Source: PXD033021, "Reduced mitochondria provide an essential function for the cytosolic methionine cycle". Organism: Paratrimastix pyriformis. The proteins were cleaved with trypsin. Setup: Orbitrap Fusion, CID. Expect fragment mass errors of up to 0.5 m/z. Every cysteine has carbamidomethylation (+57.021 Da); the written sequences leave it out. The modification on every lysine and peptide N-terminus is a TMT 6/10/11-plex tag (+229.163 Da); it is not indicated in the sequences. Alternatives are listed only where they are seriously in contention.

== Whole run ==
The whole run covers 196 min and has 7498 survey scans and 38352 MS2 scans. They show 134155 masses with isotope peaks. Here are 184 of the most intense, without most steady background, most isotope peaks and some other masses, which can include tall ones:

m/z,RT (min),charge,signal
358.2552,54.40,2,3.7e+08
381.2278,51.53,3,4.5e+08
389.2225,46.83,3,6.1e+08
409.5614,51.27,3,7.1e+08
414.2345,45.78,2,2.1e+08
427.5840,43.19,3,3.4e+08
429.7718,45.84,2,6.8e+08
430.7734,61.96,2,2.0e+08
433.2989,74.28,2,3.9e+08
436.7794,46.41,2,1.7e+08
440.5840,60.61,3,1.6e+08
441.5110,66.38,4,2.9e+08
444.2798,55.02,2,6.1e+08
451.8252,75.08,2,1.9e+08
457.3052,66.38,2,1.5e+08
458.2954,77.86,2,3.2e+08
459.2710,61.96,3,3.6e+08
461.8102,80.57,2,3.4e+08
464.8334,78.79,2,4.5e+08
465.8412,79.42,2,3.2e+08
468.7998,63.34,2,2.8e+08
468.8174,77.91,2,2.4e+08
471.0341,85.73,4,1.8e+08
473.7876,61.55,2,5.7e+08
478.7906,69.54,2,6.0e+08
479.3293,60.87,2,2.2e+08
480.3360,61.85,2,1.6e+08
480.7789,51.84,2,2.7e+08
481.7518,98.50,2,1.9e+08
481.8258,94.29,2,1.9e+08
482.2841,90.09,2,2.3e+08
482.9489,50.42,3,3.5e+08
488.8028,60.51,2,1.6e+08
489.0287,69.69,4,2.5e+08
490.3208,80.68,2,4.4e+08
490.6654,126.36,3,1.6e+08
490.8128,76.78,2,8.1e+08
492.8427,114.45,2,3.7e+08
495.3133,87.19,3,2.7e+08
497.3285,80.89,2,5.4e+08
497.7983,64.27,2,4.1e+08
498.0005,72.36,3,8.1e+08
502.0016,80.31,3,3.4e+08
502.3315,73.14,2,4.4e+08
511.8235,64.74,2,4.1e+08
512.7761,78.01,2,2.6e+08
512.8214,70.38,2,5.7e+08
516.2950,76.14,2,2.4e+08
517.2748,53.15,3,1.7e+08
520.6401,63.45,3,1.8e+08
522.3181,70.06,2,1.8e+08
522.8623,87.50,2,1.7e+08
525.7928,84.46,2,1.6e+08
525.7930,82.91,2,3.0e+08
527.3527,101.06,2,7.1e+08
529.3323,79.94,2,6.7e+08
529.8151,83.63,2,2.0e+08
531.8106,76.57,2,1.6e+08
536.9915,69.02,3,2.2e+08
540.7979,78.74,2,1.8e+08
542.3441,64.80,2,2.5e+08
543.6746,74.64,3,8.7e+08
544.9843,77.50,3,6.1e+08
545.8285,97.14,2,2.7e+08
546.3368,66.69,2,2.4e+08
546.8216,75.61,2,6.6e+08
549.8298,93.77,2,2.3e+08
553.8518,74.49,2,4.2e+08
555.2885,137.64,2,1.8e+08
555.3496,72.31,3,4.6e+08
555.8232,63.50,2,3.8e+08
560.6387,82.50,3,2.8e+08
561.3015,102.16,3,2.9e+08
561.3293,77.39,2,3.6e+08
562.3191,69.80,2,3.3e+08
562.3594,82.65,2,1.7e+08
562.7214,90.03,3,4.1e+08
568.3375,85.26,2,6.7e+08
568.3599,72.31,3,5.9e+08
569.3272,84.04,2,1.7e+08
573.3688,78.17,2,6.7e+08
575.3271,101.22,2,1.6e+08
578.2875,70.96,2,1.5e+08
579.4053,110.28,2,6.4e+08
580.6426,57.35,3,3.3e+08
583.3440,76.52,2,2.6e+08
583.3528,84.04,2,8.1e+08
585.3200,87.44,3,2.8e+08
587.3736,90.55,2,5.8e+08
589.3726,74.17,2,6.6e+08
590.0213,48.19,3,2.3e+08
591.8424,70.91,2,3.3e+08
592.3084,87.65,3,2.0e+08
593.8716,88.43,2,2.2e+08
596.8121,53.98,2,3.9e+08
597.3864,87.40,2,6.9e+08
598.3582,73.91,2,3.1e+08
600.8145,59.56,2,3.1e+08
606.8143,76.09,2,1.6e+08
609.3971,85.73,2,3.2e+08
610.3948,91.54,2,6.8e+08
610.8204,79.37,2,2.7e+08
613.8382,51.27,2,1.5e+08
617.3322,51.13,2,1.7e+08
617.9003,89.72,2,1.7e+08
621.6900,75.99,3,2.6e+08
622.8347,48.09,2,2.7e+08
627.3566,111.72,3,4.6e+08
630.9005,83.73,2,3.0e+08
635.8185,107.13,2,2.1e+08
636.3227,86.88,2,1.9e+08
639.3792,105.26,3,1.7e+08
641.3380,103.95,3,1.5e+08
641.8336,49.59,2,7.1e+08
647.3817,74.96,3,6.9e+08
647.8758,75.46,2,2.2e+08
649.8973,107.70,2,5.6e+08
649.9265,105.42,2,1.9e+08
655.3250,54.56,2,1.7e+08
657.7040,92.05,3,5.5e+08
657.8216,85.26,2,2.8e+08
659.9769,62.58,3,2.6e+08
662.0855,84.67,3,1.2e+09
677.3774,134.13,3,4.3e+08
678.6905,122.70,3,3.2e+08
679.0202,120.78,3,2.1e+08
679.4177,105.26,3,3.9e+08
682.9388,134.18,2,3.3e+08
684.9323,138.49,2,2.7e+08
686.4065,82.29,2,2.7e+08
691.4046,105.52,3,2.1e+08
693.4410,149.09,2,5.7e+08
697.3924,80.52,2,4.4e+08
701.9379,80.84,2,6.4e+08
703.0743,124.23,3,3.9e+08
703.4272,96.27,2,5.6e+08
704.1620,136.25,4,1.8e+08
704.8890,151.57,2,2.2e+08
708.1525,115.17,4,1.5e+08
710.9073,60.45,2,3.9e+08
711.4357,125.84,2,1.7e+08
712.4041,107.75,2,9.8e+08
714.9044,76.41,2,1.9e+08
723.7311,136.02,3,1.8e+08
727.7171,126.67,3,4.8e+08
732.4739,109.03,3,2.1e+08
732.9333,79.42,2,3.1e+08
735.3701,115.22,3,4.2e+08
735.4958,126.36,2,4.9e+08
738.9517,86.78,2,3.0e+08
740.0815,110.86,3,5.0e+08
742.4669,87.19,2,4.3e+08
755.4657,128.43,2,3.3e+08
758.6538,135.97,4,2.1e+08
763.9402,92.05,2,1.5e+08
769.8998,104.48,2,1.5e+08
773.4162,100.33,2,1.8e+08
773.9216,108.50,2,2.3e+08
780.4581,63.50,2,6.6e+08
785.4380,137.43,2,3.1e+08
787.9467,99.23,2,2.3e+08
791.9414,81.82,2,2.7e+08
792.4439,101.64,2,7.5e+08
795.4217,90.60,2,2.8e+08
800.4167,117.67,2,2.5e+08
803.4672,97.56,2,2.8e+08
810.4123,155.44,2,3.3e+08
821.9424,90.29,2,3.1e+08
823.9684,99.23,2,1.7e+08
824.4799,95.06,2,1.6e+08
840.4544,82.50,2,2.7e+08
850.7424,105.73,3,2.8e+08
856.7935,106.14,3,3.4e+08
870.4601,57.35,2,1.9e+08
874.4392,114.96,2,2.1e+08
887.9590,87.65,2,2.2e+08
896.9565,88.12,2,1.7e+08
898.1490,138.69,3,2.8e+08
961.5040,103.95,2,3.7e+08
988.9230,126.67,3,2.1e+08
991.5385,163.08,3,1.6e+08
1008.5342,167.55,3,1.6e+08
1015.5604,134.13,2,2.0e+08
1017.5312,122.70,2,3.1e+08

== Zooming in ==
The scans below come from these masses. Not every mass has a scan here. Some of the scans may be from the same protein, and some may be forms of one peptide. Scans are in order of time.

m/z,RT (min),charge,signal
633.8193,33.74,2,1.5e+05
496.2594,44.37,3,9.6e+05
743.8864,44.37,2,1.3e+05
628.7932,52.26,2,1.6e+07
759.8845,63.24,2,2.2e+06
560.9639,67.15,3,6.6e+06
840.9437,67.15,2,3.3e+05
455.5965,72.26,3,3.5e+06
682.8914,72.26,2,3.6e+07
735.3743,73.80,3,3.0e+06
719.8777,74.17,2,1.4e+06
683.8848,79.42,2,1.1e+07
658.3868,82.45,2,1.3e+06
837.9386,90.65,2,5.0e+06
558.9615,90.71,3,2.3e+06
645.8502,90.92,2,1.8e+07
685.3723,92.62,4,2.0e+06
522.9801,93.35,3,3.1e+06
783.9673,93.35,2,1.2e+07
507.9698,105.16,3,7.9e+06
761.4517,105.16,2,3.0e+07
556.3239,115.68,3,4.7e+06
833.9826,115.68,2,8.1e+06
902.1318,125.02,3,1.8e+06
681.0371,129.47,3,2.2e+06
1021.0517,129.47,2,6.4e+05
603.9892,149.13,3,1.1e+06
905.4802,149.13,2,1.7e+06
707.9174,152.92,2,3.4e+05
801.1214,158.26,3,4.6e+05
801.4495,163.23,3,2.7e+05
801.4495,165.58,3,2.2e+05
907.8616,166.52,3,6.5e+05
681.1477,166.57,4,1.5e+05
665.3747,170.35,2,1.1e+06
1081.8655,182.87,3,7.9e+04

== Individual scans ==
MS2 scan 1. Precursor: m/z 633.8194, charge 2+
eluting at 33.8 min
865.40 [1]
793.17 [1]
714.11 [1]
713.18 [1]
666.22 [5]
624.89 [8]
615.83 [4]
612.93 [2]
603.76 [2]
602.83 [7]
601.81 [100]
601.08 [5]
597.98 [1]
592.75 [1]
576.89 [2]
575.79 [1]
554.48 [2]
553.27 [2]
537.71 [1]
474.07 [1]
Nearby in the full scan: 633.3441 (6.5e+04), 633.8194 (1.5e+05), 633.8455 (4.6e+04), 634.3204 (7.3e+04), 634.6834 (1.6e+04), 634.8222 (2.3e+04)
Top hit: unassigned

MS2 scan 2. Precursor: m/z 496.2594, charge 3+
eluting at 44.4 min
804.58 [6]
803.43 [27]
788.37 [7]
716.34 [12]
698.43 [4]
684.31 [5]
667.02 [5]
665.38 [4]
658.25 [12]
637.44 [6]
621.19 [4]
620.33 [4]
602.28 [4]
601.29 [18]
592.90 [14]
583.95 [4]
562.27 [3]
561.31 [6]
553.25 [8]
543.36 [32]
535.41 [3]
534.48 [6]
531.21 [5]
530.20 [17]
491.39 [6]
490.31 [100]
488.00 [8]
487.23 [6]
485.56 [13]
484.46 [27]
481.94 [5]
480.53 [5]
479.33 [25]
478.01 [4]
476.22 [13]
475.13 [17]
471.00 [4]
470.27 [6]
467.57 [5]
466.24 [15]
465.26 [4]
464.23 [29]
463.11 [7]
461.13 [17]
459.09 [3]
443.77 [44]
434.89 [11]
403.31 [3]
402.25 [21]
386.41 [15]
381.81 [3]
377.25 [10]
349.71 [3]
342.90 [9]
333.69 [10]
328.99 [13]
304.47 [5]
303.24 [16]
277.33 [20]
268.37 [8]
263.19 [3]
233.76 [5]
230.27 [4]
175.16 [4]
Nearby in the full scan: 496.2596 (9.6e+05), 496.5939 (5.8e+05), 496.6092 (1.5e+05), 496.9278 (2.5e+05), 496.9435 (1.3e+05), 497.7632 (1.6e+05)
Top hit: VHSMSDAQVGAR
Posterior probability: 0.99
Peak identities: 175.16 is y1 | 277.33 is b3^2 | 303.24 is y3 | 342.90 is b4^2 | 386.41 is b5^2 | 402.25 is y4 or y8^2 | 434.89 is b6-H2O^2 | 443.77 is b6^2 | 466.24 is b2 | 479.33 is b7^2 | 490.31 is parent-H2O^3 | 530.20 is y5 | 531.21 is y5 isotope | 543.36 is b8^2 | 553.25 is b3 | 592.90 is b9^2 | 601.29 is y6 | 602.28 is y6 isotope | 684.31 is b4 | 716.34 is y7 | 803.43 is y8 | 804.58 is y8 isotope

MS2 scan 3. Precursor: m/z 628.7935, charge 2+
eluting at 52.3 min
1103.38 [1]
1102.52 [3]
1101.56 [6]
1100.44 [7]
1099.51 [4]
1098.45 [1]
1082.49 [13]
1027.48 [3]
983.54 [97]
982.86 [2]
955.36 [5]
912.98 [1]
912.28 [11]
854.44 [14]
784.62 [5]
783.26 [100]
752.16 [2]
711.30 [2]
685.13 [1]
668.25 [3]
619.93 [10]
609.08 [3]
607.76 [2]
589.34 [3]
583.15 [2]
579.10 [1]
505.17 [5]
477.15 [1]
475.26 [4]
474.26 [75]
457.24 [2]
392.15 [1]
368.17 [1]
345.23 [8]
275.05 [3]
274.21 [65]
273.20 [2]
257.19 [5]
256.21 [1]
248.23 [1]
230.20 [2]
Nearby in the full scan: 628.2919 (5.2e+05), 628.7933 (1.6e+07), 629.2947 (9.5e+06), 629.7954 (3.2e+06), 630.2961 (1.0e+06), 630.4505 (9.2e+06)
Top hit: DCYDAEVR
Posterior probability: 0.99
Peak identities: 257.19 is y2-NH3 | 274.21 is y2 | 345.23 is b1 | 474.26 is y4 | 475.26 is y4 isotope | 505.17 is b2 | 589.34 is y5 | 619.93 is parent-H2O^2 | 668.25 is b3 | 783.26 is b4 | 854.44 is b5 | 912.28 is y7 | 955.36 is a6 | 983.54 is b6 | 1082.49 is b7

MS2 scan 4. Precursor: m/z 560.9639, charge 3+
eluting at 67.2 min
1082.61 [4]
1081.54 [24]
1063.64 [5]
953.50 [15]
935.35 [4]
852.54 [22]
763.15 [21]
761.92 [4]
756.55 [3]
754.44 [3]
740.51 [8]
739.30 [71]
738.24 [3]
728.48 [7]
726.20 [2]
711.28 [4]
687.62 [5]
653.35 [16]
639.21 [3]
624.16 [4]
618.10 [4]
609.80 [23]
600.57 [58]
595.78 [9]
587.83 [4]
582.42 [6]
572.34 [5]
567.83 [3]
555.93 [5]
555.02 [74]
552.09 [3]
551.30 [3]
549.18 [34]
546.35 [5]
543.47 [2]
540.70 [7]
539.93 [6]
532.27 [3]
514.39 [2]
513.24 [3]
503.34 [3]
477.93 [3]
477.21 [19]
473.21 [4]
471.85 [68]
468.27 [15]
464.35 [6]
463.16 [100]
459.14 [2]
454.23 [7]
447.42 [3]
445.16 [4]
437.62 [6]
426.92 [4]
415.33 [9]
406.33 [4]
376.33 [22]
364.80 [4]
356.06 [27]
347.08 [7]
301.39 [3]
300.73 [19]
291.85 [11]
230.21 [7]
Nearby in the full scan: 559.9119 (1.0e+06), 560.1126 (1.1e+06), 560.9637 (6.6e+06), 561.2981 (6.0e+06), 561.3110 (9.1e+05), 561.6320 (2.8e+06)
Top hit: SCFDLTQHSK
Posterior probability: 0.99
Peak identities: 300.73 is y3^2 | 376.33 is y1 | 415.33 is y5^2 | 426.92 is b5^2 | 463.16 is y2 | 464.35 is y2 isotope | 468.27 is b6-H2O^2 | 471.85 is y6^2 | 477.21 is b2 or b6^2 | 555.02 is parent-H2O^3 | 582.42 is y3-H2O | 600.57 is y3 | 609.80 is b8^2 | 653.35 is b9^2 | 728.48 is y4 | 739.30 is b4 | 852.54 is b5 | 953.50 is b6 | 1081.54 is b7 | 1082.61 is b7 isotope

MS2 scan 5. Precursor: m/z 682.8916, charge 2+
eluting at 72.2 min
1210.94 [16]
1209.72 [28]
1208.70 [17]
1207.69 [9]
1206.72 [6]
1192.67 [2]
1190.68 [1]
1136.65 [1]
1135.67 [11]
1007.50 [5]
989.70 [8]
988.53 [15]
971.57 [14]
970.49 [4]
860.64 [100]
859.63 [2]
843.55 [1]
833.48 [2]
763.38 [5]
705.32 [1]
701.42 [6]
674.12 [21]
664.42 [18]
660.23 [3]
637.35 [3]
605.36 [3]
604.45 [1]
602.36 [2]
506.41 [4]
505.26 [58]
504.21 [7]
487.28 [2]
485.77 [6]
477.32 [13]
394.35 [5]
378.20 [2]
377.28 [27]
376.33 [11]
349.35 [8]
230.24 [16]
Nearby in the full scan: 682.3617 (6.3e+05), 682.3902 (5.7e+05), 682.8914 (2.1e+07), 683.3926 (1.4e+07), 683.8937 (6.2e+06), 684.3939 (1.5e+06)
Top hit: FQPVCQK
Posterior probability: 0.99
Peak identities: 349.35 is a1 | 376.33 is y1 | 377.28 is b1 | 378.20 is b1 isotope | 477.32 is a2 | 504.21 is y2 | 505.26 is b2 | 506.41 is b2 isotope | 602.36 is b3 | 664.42 is y3 | 674.12 is parent-H2O^2 | 701.42 is b4 | 763.38 is y4 | 860.64 is y5 | 970.49 is y6-H2O | 971.57 is y6-NH3 or b6-H2O | 988.53 is y6 | 989.70 is y6 isotope

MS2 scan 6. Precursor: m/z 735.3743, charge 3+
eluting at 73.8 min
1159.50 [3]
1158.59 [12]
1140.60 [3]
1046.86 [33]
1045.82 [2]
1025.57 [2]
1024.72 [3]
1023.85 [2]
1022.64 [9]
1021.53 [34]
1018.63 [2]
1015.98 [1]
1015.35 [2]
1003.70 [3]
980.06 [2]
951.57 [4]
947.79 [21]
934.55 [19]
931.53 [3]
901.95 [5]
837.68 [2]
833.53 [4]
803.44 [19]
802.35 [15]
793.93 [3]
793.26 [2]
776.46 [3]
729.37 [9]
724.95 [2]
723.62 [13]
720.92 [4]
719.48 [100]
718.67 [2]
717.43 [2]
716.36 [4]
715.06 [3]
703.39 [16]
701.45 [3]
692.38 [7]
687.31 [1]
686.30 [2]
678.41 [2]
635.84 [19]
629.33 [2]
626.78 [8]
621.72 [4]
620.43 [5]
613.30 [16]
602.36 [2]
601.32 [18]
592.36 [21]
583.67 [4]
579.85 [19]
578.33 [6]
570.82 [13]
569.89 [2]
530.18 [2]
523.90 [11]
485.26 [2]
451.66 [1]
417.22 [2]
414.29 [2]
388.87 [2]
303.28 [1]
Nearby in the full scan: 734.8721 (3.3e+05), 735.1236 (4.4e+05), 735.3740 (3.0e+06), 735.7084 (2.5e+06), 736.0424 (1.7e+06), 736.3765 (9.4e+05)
Relative to scan 2, this peptide measures about 717.34 Da heavier. Recurring here: scan 2's y6, y7 and y8. Shifted by that mass, divided by the ion's charge: that scan's b3^2 to 635.84 (b10^2 here), b4^2 to 701.45 (b11^2 here), b6^2 to 802.35 (b13^2 here), b8^2 to 901.95 (b15^2 here), b9^2 to 951.57 (b16^2 here).
Top hit: LAAQYGNVHSMSDAQVGAR
Posterior probability: 0.99
Peak identities: 485.26 is b3 | 523.90 is b8^2 | 570.82 is y11-H2O^2 | 579.85 is y11^2 | 592.36 is b9^2 | 601.32 is y6 | 602.36 is y6 isotope | 613.30 is b4 | 629.33 is y12^2 | 635.84 is b10^2 | 686.30 is y13^2 | 701.45 is b11^2 | 715.06 is y14^2 | 716.36 is y7 | 717.43 is y7 isotope | 729.37 is parent-H2O^3 | 776.46 is b5 | 802.35 is b13^2 | 803.44 is y8 | 833.53 is b6 | 901.95 is b15^2 | 931.53 is y18^2 | 934.55 is y9 | 947.79 is b7 | 951.57 is b16^2 | 1021.53 is y10 | 1022.64 is y10 isotope | 1046.86 is b8 | 1140.60 is y11-H2O | 1158.59 is y11 | 1159.50 is y11 isotope

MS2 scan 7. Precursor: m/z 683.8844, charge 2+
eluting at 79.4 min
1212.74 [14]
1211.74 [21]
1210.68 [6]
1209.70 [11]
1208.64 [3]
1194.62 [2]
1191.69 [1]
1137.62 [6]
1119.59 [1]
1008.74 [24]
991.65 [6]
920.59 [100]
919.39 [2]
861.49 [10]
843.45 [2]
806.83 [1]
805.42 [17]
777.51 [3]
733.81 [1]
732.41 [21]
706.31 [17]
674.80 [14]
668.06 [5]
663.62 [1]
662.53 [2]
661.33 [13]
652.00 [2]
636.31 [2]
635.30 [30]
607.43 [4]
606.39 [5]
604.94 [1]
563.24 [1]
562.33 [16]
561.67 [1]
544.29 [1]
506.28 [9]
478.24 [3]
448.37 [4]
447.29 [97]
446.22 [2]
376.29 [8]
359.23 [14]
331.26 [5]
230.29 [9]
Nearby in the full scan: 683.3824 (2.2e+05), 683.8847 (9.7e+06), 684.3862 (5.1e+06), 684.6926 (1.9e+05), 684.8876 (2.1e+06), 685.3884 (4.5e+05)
Top hit: EFEAVDAK
Posterior probability: 0.99
Peak identities: 331.26 is a1 | 359.23 is b1 | 376.29 is y1 | 447.29 is y2 | 448.37 is y2 isotope | 478.24 is a2 | 506.28 is b2 | 562.33 is y3 | 563.24 is y3 isotope | 635.30 is b3 | 636.31 is b3 isotope | 661.33 is y4 | 674.80 is parent-H2O^2 | 706.31 is b4 | 732.41 is y5 | 777.51 is a5 | 805.42 is b5 | 843.45 is y6-H2O | 861.49 is y6 | 920.59 is b6 | 1008.74 is y7

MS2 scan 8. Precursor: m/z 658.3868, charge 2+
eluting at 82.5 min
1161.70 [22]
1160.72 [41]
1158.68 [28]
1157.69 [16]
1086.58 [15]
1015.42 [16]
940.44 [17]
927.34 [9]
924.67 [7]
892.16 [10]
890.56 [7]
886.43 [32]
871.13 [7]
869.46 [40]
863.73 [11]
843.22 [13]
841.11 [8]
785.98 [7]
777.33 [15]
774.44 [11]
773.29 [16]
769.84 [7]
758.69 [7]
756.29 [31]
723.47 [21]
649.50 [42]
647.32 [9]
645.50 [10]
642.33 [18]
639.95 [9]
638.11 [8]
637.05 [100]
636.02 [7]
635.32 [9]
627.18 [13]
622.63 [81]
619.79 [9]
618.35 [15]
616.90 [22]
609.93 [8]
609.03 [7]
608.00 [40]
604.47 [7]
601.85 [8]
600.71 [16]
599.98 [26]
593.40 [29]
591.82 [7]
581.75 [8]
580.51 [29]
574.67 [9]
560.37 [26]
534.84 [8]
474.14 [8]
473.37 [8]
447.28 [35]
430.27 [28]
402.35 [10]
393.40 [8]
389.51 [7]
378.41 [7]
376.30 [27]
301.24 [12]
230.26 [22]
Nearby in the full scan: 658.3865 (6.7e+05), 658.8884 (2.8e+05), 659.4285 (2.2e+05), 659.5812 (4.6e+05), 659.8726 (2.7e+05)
Top hit: AEYYIAK
Posterior probability: 0.99
Peak identities: 301.24 is b1 | 376.30 is y1 | 402.35 is a2 | 430.27 is b2 | 447.28 is y2 | 560.37 is y3 | 593.40 is b3 | 649.50 is parent-H2O^2 | 723.47 is y4 | 756.29 is b4 | 869.46 is b5 | 886.43 is y5 | 940.44 is b6 | 1015.42 is y6

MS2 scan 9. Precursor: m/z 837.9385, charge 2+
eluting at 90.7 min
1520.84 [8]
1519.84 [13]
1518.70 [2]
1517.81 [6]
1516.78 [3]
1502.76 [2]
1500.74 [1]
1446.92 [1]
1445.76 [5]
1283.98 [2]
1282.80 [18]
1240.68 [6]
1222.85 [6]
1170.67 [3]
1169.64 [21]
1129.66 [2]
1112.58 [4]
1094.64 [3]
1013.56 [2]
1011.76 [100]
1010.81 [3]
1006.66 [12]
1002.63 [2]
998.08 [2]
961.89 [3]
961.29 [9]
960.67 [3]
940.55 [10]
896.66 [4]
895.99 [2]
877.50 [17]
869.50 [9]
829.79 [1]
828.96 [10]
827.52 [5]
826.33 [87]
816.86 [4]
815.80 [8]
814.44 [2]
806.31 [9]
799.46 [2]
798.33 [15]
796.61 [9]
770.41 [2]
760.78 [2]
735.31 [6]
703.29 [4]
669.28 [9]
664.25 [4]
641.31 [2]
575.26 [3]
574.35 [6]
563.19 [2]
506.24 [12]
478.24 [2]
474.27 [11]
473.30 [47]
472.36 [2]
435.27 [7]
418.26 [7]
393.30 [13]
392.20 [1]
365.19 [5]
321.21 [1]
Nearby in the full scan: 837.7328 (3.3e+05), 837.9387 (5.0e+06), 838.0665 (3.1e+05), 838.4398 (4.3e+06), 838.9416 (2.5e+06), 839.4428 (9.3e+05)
Top hit: YLYEAAATQPYR
Posterior probability: 0.99
Peak identities: 365.19 is a1 | 393.30 is b1 | 418.26 is y3-NH3 | 435.27 is y3 | 506.24 is b2 | 664.25 is y5 | 669.28 is b3 | 735.31 is y6 | 770.41 is a4 | 798.33 is b4 | 799.46 is b4 isotope | 806.31 is y7 | 828.96 is parent-H2O^2 | 869.50 is b5 | 877.50 is y8 | 940.55 is b6 | 1006.66 is y9 | 1011.76 is b7 | 1094.64 is b8-H2O | 1112.58 is b8 | 1169.64 is y10 | 1170.67 is y10 isotope | 1222.85 is b9-H2O | 1240.68 is b9 | 1282.80 is y11 | 1283.98 is y11 isotope | 1500.74 is b11

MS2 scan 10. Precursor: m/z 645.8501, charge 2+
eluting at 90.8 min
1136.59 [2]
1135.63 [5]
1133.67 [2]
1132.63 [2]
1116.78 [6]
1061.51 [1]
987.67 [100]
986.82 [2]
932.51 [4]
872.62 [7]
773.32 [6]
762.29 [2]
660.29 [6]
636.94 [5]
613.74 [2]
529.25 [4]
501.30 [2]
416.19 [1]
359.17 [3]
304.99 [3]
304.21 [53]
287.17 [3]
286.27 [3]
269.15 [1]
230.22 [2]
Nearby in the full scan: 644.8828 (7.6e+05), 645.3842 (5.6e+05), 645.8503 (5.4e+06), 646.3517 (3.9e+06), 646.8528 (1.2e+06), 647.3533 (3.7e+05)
Top hit: EGLMIVDER
Posterior probability: 0.99
Peak identities: 286.27 is y2-H2O | 287.17 is y2-NH3 | 304.21 is y2 | 359.17 is b1 | 416.19 is b2 | 529.25 is b3 | 636.94 is parent-H2O^2 | 660.29 is b4 | 773.32 is b5 | 872.62 is b6 | 932.51 is y8 | 987.67 is b7 | 1116.78 is b8

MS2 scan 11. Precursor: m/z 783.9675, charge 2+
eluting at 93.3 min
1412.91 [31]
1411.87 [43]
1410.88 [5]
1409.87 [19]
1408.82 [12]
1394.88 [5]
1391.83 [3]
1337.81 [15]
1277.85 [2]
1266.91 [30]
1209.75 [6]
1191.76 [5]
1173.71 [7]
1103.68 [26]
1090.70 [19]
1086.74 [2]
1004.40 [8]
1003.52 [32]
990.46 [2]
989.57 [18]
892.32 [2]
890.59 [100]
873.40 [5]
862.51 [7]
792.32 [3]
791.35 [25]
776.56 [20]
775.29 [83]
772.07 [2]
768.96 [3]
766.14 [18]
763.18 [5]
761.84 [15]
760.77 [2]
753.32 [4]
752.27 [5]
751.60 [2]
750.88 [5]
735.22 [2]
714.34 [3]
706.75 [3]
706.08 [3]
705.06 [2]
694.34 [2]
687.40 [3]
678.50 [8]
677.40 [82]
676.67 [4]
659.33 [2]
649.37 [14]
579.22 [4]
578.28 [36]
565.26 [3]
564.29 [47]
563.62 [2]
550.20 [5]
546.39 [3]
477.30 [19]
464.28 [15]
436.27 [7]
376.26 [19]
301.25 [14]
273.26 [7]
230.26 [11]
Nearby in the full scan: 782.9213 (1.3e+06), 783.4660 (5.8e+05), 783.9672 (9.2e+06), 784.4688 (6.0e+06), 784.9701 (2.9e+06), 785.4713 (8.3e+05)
Top hit: AYNVNVLSTK
Posterior probability: 0.99
Peak identities: 273.26 is a1 | 301.25 is b1 | 376.26 is y1 | 436.27 is a2 | 464.28 is b2 | 477.30 is y2 | 546.39 is y3-H2O | 564.29 is y3 | 565.26 is y3 isotope | 578.28 is b3 | 579.22 is b3 isotope | 649.37 is a4 | 659.33 is b4-H2O | 677.40 is y4 or b4 | 775.29 is parent-H2O^2 | 776.56 is y5 | 791.35 is b5 | 792.32 is b5 isotope | 862.51 is a6 | 890.59 is y6 | 989.57 is y7 | 990.46 is y7 isotope | 1003.52 is b7 | 1004.40 is b7 isotope | 1090.70 is b8 | 1103.68 is y8 | 1173.71 is b9-H2O | 1191.76 is b9 | 1266.91 is y9

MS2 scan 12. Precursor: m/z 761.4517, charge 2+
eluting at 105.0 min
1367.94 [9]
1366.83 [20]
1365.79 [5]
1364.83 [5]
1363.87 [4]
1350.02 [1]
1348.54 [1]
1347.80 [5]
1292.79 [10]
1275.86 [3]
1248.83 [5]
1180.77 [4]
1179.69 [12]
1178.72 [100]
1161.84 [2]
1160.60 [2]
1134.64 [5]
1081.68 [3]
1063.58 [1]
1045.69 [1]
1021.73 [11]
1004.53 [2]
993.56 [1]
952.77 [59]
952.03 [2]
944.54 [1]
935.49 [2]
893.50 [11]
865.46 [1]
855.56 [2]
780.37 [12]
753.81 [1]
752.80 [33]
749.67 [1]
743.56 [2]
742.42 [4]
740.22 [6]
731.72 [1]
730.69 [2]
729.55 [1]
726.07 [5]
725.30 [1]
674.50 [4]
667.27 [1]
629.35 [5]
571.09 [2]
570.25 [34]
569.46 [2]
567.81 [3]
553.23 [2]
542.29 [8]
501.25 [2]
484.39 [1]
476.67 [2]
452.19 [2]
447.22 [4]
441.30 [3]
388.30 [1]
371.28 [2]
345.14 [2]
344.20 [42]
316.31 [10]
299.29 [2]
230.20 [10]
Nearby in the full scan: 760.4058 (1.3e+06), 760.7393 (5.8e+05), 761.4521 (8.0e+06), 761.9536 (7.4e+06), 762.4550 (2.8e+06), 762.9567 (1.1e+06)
Top hit: NPEPLLQLNVR
Posterior probability: 0.99
Peak identities: 316.31 is a1 | 344.20 is b1 | 441.30 is b2 | 501.25 is y4 | 542.29 is a3 | 570.25 is b3 | 571.09 is b3 isotope | 629.35 is y5 | 742.42 is y6 | 743.56 is y6 isotope | 752.80 is parent-H2O^2 | 780.37 is b5 | 893.50 is b6 | 952.77 is y8 | 1021.73 is b7 | 1081.68 is y9 | 1134.64 is b8 | 1178.72 is y10 | 1179.69 is y10 isotope | 1248.83 is b9 | 1347.80 is b10

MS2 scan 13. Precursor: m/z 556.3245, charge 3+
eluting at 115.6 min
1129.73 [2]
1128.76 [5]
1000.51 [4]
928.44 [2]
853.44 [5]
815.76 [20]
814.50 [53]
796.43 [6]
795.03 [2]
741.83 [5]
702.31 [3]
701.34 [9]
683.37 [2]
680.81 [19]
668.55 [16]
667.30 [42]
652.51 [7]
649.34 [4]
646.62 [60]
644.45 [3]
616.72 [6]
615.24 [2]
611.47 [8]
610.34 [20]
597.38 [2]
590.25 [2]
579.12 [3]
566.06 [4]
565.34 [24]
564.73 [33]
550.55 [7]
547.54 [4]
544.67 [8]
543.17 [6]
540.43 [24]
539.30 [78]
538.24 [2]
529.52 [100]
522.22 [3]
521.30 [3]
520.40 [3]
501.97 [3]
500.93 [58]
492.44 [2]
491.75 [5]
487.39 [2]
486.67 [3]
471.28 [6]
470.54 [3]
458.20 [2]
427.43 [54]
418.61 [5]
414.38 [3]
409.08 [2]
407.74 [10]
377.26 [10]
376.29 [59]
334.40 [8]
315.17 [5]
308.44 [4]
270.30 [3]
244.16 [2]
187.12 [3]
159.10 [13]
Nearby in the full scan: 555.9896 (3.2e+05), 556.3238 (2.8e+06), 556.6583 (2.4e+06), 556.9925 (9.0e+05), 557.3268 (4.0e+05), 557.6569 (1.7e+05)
Top hit: ALETGIWGAYK
Posterior probability: 0.99
Peak identities: 159.10 is imm W | 376.29 is y1 | 377.26 is y1 isotope | 407.74 is b6^2 | 414.38 is b2 | 427.43 is y5^2 | 491.75 is b7-H2O^2 | 500.93 is b7^2 | 529.52 is b8^2 | 539.30 is y2 | 540.43 is y2 isotope | 564.73 is b9^2 | 610.34 is y3 | 611.47 is y3 isotope | 644.45 is b4 | 646.62 is b10^2 | 649.34 is y4-H2O | 667.30 is y4 | 683.37 is b5-H2O | 701.34 is b5 | 702.31 is b5 isotope | 796.43 is b6-H2O | 814.50 is b6 | 853.44 is y5 | 1000.51 is b7

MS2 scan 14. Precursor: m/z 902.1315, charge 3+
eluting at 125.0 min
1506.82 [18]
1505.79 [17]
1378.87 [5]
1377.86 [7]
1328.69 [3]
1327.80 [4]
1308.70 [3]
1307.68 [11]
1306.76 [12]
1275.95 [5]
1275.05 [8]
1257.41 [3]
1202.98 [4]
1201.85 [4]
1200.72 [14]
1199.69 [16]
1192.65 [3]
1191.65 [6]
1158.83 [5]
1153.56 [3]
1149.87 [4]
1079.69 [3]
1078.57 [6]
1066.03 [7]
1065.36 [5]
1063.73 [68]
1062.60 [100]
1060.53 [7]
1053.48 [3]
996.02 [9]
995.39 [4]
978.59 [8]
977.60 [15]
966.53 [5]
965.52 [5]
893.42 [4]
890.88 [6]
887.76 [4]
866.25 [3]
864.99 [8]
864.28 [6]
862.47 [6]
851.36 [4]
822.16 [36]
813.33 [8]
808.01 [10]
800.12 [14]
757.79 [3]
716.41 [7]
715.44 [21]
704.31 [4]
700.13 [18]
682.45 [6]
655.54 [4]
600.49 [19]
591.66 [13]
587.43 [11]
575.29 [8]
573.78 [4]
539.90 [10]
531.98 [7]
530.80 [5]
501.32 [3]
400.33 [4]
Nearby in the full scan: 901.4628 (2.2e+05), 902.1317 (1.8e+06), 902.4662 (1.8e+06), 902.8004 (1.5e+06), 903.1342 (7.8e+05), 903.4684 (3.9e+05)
Top hit: AVTVDFDTIDAQHPNFESVTLR
Posterior probability: 0.99
Peak identities: 400.33 is b2 | 501.32 is b3 | 531.98 is y9^2 | 539.90 is b8^2 | 600.49 is b4 | 700.13 is y12^2 | 704.31 is y6 | 715.44 is b5 | 716.41 is b5 isotope | 822.16 is b13^2 | 862.47 is b6 | 965.52 is y8 | 977.60 is b7 | 978.59 is b7 isotope | 1060.53 is b8-H2O | 1062.60 is y9 | 1063.73 is y9 isotope | 1078.57 is b8 | 1079.69 is b8 isotope | 1158.83 is b19^2 | 1191.65 is b9 | 1192.65 is b9 isotope | 1199.69 is y10 | 1200.72 is y10 isotope | 1306.76 is b10 | 1307.68 is b10 isotope | 1327.80 is y11 | 1328.69 is y11 isotope | 1377.86 is b11 | 1378.87 is b11 isotope | 1505.79 is b12 | 1506.82 is b12 isotope

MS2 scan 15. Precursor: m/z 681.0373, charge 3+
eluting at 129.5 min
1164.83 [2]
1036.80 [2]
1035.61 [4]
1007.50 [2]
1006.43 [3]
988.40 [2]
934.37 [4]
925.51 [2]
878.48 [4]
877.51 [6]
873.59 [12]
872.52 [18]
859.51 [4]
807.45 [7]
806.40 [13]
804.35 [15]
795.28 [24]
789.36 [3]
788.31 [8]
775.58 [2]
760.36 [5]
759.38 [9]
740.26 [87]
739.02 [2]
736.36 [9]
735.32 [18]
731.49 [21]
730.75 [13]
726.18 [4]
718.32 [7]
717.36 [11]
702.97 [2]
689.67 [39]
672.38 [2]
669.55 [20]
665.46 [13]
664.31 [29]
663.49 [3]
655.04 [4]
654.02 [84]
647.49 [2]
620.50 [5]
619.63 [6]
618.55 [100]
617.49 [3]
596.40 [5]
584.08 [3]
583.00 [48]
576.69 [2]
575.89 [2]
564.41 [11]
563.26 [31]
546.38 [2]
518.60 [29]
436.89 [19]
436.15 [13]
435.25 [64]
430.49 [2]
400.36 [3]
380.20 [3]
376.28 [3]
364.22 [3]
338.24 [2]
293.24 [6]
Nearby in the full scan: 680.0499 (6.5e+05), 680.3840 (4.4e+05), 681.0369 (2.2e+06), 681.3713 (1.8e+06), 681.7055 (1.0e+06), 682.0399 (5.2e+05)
Against scan 9, this peptide measures about 366.23 Da heavier. The peaks in common include that scan's y3, y5, y6, y7, y8 and y9. Shifted by that mass: that scan's b1 to 759.38 (b5 here), b2 to 872.52 (b6 here), b3 to 1035.61 (b7 here).
Top hit: GIPVYLYEAAATQPYR
Posterior probability: 0.99
Peak identities: 338.24 is y2 | 400.36 is b2 | 435.25 is y3 | 436.15 is y3 isotope | 436.89 is b6^2 | 563.26 is y4 | 564.41 is y4 isotope | 583.00 is b8^2 | 596.40 is b4 | 618.55 is b9^2 | 654.02 is b10^2 | 664.31 is y5 | 665.46 is y5 isotope | 689.67 is b11^2 | 717.36 is y6-H2O | 735.32 is y6 | 736.36 is y6 isotope | 740.26 is b12^2 | 759.38 is b5 | 760.36 is b5 isotope | 788.31 is y7-H2O | 804.35 is b13^2 | 806.40 is y7 | 807.45 is y7 isotope | 872.52 is b6 | 873.59 is b6 isotope | 877.51 is y8 | 878.48 is y8 isotope | 1006.43 is y9 | 1035.61 is b7 | 1036.80 is b7 isotope

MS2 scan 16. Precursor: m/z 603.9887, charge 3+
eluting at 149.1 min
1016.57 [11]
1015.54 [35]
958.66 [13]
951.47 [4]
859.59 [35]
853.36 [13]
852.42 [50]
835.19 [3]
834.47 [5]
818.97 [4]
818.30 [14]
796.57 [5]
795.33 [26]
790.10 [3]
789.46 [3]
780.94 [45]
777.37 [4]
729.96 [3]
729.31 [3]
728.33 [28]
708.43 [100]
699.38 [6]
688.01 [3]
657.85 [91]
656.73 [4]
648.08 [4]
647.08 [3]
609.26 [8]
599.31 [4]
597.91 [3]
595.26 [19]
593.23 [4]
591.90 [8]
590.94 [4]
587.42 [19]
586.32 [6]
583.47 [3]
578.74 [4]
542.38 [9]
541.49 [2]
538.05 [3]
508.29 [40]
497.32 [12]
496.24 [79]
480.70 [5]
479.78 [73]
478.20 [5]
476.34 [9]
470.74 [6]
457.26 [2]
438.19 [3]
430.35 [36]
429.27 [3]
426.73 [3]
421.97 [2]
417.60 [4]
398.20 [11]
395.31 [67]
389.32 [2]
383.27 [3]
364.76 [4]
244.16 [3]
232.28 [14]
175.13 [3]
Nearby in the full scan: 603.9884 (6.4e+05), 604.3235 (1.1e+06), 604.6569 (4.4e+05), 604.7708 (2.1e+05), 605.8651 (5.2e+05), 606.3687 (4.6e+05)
Top hit: GAALGEMVGWLTYGR
Posterior probability: 0.99
Peak identities: 175.13 is y1 | 232.28 is y2 | 395.31 is y3 | 398.20 is y6^2 | 426.73 is y7^2 | 429.27 is b3 | 430.35 is b7^2 | 476.34 is y8^2 | 478.20 is y4-H2O | 479.78 is b8^2 | 496.24 is y4 | 497.32 is y4 isotope | 508.29 is b9^2 | 542.38 is b4 | 599.31 is b5 | 609.26 is y5 | 657.85 is b11^2 | 708.43 is b12^2 | 728.33 is b6 | 729.31 is b6 isotope | 777.37 is y6-H2O | 780.94 is b13-H2O^2 | 790.10 is b13^2 | 795.33 is y6 | 818.30 is b14^2 | 852.42 is y7 | 853.36 is y7 isotope | 859.59 is b7 | 951.47 is y8 | 958.66 is b8 | 1015.54 is b9 | 1016.57 is b9 isotope

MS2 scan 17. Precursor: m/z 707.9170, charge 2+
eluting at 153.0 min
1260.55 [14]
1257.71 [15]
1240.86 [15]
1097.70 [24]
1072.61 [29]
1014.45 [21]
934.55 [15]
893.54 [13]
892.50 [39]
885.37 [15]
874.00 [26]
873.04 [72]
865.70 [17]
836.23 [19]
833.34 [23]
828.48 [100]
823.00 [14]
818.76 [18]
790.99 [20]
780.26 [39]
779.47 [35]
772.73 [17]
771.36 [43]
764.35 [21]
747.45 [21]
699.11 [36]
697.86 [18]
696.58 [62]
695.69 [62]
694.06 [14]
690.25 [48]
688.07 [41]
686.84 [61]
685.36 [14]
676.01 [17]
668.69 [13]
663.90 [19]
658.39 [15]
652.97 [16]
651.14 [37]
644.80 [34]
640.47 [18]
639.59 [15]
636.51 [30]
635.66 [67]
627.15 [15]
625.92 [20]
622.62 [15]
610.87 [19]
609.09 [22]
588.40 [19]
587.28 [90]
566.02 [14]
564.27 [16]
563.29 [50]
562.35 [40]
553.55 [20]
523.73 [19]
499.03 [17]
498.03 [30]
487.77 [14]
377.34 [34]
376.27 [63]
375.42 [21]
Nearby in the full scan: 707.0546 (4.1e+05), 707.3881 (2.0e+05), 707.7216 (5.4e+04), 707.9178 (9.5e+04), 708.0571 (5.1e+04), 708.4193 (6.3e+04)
Top hit: LEDALWGLIR
Posterior probability: 0.95
Peak identities: 587.28 is b3 | 588.40 is b3 isotope | 640.47 is b4-H2O | 658.39 is b4 | 699.11 is parent-H2O^2 | 771.36 is b5 | 828.48 is y7 | 1014.45 is b7 | 1072.61 is y9 | 1240.86 is b9

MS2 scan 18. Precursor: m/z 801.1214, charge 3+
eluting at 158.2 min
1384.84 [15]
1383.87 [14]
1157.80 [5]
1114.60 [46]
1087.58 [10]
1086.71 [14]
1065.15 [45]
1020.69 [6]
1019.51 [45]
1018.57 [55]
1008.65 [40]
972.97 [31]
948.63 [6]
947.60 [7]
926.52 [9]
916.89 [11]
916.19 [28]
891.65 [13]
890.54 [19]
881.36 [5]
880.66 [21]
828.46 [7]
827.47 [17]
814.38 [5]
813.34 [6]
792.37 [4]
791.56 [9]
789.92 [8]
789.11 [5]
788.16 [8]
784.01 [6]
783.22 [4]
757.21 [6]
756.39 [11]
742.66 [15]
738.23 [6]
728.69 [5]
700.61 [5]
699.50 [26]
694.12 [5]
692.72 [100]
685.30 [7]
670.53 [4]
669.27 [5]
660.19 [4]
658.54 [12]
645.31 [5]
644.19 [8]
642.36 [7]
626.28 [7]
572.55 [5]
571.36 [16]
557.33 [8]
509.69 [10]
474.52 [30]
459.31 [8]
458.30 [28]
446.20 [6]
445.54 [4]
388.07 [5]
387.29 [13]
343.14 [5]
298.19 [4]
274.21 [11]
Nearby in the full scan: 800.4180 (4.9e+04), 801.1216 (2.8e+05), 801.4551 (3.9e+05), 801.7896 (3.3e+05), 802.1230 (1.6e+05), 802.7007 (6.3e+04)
Top hit: TVLTFVGAPEACVQGALALVR
Posterior probability: 0.99
Peak identities: 274.21 is y2 | 387.29 is y3 | 458.30 is y4 | 459.31 is y4 isotope | 474.52 is b7^2 | 571.36 is y5 | 572.55 is y5 isotope | 642.36 is y6 | 644.19 is y12^2 | 658.54 is b11^2 | 692.72 is y13^2 | 699.50 is y7 | 700.61 is y7 isotope | 756.39 is y15^2 | 788.16 is b13^2 | 791.56 is b5 | 792.37 is b5 isotope | 827.47 is y8 | 828.46 is y8 isotope | 880.66 is b15^2 | 890.54 is b6 | 891.65 is b6 isotope | 916.19 is b16^2 | 926.52 is y9 | 947.60 is b7 | 972.97 is b17^2 | 1018.57 is b8 | 1019.51 is b8 isotope | 1086.71 is y10 | 1087.58 is y10 isotope | 1114.60 is b20^2 | 1157.80 is y11 | 1383.87 is y13 | 1384.84 is y13 isotope

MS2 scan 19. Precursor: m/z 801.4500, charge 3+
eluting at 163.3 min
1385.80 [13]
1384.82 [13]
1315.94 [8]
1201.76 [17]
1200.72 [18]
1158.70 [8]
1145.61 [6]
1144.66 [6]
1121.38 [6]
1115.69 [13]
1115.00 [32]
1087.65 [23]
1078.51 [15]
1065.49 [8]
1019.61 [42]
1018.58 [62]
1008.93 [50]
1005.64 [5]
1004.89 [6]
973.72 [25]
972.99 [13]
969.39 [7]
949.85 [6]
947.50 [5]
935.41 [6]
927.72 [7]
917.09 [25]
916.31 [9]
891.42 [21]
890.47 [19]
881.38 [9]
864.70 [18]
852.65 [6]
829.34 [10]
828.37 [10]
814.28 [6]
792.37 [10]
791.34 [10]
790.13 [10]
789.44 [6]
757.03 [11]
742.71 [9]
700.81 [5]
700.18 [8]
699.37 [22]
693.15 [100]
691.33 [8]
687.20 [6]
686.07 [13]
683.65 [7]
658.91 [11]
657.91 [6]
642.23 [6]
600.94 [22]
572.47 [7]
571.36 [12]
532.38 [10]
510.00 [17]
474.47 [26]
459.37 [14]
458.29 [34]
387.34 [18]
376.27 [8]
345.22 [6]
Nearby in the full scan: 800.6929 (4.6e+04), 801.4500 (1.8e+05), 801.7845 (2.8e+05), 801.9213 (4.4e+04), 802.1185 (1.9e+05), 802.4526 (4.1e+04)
Compared with scan 18, this peptide measures about 0.99 Da heavier. Recurring here: that scan's b16^2, b17^2, b20^2, y3, y4, y5, y7 and y13^2.
Top hit: TVLTFVGAPEACVQ(+0.98)GALALVR
Posterior probability: 0.98
Peak identities: 387.34 is y3 | 458.29 is y4 | 459.37 is y4 isotope | 474.47 is b7^2 | 510.00 is b8^2 | 571.36 is y5 | 693.15 is y13^2 | 699.37 is y7 | 700.18 is y7 isotope | 757.03 is y15^2 | 828.37 is y8 | 852.65 is b14^2 | 881.38 is b15^2 | 890.47 is b6 | 916.31 is b16^2 | 927.72 is y9 | 947.50 is b7 | 972.99 is b17^2 | 1008.93 is b18^2 | 1018.58 is b8 | 1019.61 is b8 isotope | 1087.65 is y10 | 1115.00 is b20^2 | 1115.69 is b9 | 1158.70 is y11 | 1315.94 is b11 | 1384.82 is y13 | 1385.80 is y13 isotope

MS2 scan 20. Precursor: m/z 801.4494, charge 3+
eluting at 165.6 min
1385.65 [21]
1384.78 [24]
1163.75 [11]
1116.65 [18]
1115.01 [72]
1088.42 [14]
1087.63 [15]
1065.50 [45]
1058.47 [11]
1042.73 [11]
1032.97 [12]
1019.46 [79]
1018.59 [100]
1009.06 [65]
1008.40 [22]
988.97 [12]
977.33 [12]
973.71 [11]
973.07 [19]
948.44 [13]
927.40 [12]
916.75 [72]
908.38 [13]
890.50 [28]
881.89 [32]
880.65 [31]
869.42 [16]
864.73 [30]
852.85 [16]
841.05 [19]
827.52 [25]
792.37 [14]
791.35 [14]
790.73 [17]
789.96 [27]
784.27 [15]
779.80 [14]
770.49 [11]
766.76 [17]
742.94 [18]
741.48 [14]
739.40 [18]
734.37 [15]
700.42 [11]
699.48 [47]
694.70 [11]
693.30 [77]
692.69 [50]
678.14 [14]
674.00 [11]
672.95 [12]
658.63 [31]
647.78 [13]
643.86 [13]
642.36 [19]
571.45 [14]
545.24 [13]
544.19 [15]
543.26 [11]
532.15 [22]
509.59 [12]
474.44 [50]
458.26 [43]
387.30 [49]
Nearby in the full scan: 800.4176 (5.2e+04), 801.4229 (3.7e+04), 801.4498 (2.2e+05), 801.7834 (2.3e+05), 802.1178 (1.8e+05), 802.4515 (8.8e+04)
The same precursor as scan 19, but 2 min later. The peaks in common include scan 19's b20^2, y3, y4, y5, y7, y9, y13 and y13^2.
Top hit: TVLTFVGAPEACVQ(+0.98)GALALVR
Posterior probability: 0.80
Could also be: anything else (0.20)
Peak identities: 387.30 is y3 | 458.26 is y4 | 474.44 is b7^2 | 543.26 is b3 | 544.19 is y10^2 | 571.45 is y5 | 642.36 is y6 | 658.63 is b11^2 | 693.30 is y13^2 | 699.48 is y7 | 700.42 is y7 isotope | 791.35 is b5 | 890.50 is b6 | 916.75 is b16^2 | 927.40 is y9 | 973.07 is b17^2 | 1018.59 is b8 | 1019.46 is b8 isotope | 1065.50 is b19^2 | 1087.63 is y10 or a9 | 1115.01 is b20^2 | 1384.78 is y13 | 1385.65 is y13 isotope

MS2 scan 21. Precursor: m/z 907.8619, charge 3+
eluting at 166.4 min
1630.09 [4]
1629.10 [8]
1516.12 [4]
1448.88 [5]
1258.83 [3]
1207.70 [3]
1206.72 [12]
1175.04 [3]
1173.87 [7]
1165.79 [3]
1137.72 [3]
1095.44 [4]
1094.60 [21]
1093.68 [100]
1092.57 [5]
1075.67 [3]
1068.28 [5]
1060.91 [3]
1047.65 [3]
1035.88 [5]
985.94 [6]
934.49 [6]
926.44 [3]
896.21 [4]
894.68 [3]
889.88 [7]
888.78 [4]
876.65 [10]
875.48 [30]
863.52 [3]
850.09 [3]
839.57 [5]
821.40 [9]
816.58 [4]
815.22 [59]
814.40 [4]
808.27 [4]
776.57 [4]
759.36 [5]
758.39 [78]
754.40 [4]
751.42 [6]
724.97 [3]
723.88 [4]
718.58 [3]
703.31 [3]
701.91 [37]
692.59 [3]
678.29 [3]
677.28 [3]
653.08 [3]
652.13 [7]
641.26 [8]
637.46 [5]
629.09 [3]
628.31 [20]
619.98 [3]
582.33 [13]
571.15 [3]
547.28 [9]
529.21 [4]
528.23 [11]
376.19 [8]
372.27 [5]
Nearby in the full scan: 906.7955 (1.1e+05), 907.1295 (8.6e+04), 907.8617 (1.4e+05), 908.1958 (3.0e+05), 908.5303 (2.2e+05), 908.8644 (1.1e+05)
Top hit: AAPLPPVPTTVELLPNMVEFK
Posterior probability: 0.99
Peak identities: 372.27 is b2 | 376.19 is y1 | 547.28 is y7^2 | 582.33 is b4 | 628.31 is b11-H2O^2 | 637.46 is b11^2 | 701.91 is b12^2 | 751.42 is y4 | 758.39 is b13^2 | 776.57 is b6 | 815.22 is b14^2 | 863.52 is b15^2 | 875.48 is b7 or y13^2 | 1093.68 is y7 | 1094.60 is y7 isotope | 1206.72 is y8 | 1207.70 is y8 isotope | 1448.88 is y10 | 1629.10 is b14 | 1630.09 is b14 isotope

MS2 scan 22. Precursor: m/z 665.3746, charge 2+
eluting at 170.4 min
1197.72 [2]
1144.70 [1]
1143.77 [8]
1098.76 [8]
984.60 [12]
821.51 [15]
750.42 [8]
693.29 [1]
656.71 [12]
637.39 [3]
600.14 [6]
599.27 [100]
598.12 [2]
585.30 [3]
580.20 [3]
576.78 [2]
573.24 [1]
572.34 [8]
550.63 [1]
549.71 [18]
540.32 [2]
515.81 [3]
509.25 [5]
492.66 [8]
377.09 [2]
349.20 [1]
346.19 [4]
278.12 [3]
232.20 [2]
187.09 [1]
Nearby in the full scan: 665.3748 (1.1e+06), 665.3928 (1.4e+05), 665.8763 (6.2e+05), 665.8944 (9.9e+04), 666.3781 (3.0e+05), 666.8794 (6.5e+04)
Top hit: FFLLAYNVN
Posterior probability: 0.99
Peak identities: 232.20 is y2 | 346.19 is y3 | 509.25 is y4 | 580.20 is y5 | 637.39 is b3 | 656.71 is parent-H2O^2 | 750.42 is b4 | 821.51 is b5 | 984.60 is b6 | 1098.76 is b7 | 1197.72 is b8

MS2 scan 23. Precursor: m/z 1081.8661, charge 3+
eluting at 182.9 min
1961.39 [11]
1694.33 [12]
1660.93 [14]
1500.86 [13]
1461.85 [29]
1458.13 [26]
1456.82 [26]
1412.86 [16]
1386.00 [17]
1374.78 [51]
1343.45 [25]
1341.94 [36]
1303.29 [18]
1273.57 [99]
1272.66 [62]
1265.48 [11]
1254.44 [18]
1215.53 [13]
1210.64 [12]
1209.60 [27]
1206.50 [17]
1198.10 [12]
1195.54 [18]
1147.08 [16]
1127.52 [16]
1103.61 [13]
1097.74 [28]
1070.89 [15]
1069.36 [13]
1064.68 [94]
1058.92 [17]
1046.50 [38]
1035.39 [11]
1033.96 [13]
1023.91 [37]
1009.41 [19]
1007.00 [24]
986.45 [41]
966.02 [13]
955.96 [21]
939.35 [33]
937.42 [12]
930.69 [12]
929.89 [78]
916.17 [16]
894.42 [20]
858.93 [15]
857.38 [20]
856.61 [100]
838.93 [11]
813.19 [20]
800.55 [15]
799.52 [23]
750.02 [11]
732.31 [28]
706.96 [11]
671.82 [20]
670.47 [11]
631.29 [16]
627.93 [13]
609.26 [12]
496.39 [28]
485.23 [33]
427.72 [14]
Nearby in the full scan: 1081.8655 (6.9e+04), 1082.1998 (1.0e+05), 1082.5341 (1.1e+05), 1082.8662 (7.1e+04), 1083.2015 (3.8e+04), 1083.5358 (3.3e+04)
Compared with scan 16, the neutral mass is about 1433.63 Da heavier. Shared peaks include scan 16's y4 and y5. Moved by the same mass, divided by the ion's charge: that scan's b11^2 to 1374.78 (b27^2 here).
Top hit: SPAPGGGSVSALMASCGAALGEMVGW(+3.99)LTYGR
Posterior probability: 0.90
Peak identities: 485.23 is b3 | 496.39 is y4 | 609.26 is y5 | 799.52 is y6 | 800.55 is y6 isotope | 856.61 is y7 | 858.93 is b17^2 | 894.42 is b18^2 | 929.89 is b19^2 | 939.35 is b9 | 986.45 is b20^2 | 1070.89 is b22-H2O^2 | 1097.74 is b11 | 1215.53 is y10 | 1272.66 is y11 | 1303.29 is y26^2 | 1341.94 is b13 | 1374.78 is b27^2 | 1386.00 is y12 | 1412.86 is b14 | 1456.82 is y13

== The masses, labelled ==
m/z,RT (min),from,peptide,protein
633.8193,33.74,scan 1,no label,-
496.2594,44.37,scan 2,VHSMSDAQVGAR,Formimidoyltransferase-cyclodeaminase (A0ABQ8U6W1)
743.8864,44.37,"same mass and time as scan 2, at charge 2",VHSMSDAQVGAR,Formimidoyltransferase-cyclodeaminase (A0ABQ8U6W1)
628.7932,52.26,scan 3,DCYDAEVR,Glycine--tRNA ligase 1 (A0ABQ8UJW9)
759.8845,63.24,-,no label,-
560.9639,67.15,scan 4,SCFDLTQHSK,Glycine--tRNA ligase 1 (A0ABQ8UJW9)
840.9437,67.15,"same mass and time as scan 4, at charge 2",SCFDLTQHSK,Glycine--tRNA ligase 1 (A0ABQ8UJW9)
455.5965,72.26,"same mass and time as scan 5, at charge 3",FQPVCQK,Glycine--tRNA ligase 1 (A0ABQ8UJW9)
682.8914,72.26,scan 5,FQPVCQK,Glycine--tRNA ligase 1 (A0ABQ8UJW9)
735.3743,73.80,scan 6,LAAQYGNVHSMSDAQVGAR,Formimidoyltransferase-cyclodeaminase (A0ABQ8U6W1)
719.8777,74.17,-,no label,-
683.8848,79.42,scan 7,EFEAVDAK,Formimidoyltransferase-cyclodeaminase (A0ABQ8U6W1)
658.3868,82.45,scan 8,AEYYIAK,Formimidoyltransferase-cyclodeaminase (A0ABQ8U6W1)
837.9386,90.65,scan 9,YLYEAAATQPYR,Formimidoyltransferase-cyclodeaminase (A0ABQ8U6W1)
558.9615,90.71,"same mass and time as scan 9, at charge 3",YLYEAAATQPYR,Formimidoyltransferase-cyclodeaminase (A0ABQ8U6W1)
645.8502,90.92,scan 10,EGLMIVDER,Formimidoyltransferase-cyclodeaminase (A0ABQ8U6W1)
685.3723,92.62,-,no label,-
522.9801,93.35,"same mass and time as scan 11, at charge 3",AYNVNVLSTK,Formimidoyltransferase-cyclodeaminase (A0ABQ8U6W1)
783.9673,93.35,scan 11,AYNVNVLSTK,Formimidoyltransferase-cyclodeaminase (A0ABQ8U6W1)
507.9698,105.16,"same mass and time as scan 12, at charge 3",NPEPLLQLNVR,Formimidoyltransferase-cyclodeaminase (A0ABQ8U6W1)
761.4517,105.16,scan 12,NPEPLLQLNVR,Formimidoyltransferase-cyclodeaminase (A0ABQ8U6W1)
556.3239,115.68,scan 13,ALETGIWGAYK,Formimidoyltransferase-cyclodeaminase (A0ABQ8U6W1)
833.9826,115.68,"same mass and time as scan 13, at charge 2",ALETGIWGAYK,Formimidoyltransferase-cyclodeaminase (A0ABQ8U6W1)
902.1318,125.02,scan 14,AVTVDFDTIDAQHPNFESVTLR,Glycine--tRNA ligase 1 (A0ABQ8UJW9)
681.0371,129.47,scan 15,GIPVYLYEAAATQPYR,Formimidoyltransferase-cyclodeaminase (A0ABQ8U6W1)
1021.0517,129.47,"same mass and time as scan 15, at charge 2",GIPVYLYEAAATQPYR,Formimidoyltransferase-cyclodeaminase (A0ABQ8U6W1)
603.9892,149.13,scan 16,GAALGEMVGWLTYGR,Formimidoyltransferase-cyclodeaminase (A0ABQ8U6W1)
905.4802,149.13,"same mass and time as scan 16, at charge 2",GAALGEMVGWLTYGR,Formimidoyltransferase-cyclodeaminase (A0ABQ8U6W1)
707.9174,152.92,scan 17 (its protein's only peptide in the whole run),LEDALWGLIR,ubiquitinyl hydrolase 1 (A0ABQ8UNN6) (rests on one peptide)
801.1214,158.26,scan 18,TVLTFVGAPEACVQGALALVR,Formimidoyltransferase-cyclodeaminase (A0ABQ8U6W1)
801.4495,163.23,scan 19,TVLTFVGAPEACVQ(+0.98)GALALVR,Formimidoyltransferase-cyclodeaminase (A0ABQ8U6W1)
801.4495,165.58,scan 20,TVLTFVGAPEACVQ(+0.98)GALALVR (uncertain),"Formimidoyltransferase-cyclodeaminase (A0ABQ8U6W1), if the peptide is right"
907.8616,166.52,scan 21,AAPLPPVPTTVELLPNMVEFK,Glycine--tRNA ligase 1 (A0ABQ8UJW9)
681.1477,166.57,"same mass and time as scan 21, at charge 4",AAPLPPVPTTVELLPNMVEFK,Glycine--tRNA ligase 1 (A0ABQ8UJW9)
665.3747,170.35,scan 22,FFLLAYNVN,Formimidoyltransferase-cyclodeaminase (A0ABQ8U6W1)
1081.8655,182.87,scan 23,SPAPGGGSVSALMASCGAALGEMVGW(+3.99)LTYGR,Formimidoyltransferase-cyclodeaminase (A0ABQ8U6W1)

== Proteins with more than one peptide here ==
- Scans 2, 6, 7, 8, 9, 10, 11, 12, 13, 15, 16, 18, 19, 22 and 23: 14 peptides of Formimidoyltransferase-cyclodeaminase (PAPYR_10839, A0ABQ8U6W1). These scans cover residues 47-67, 120-135, 180-193, 282-297, 328-338, 348-378, 380-387 and 459-488 of its 540 residues. Scan 20 may belong here too.
- Scans 3, 4, 5, 14 and 21: 5 peptides of Glycine--tRNA ligase 1 (PAPYR_6672, A0ABQ8UJW9). These scans cover residues 145-152, 167-176, 276-296, 364-370 and 406-427 of its 473 residues.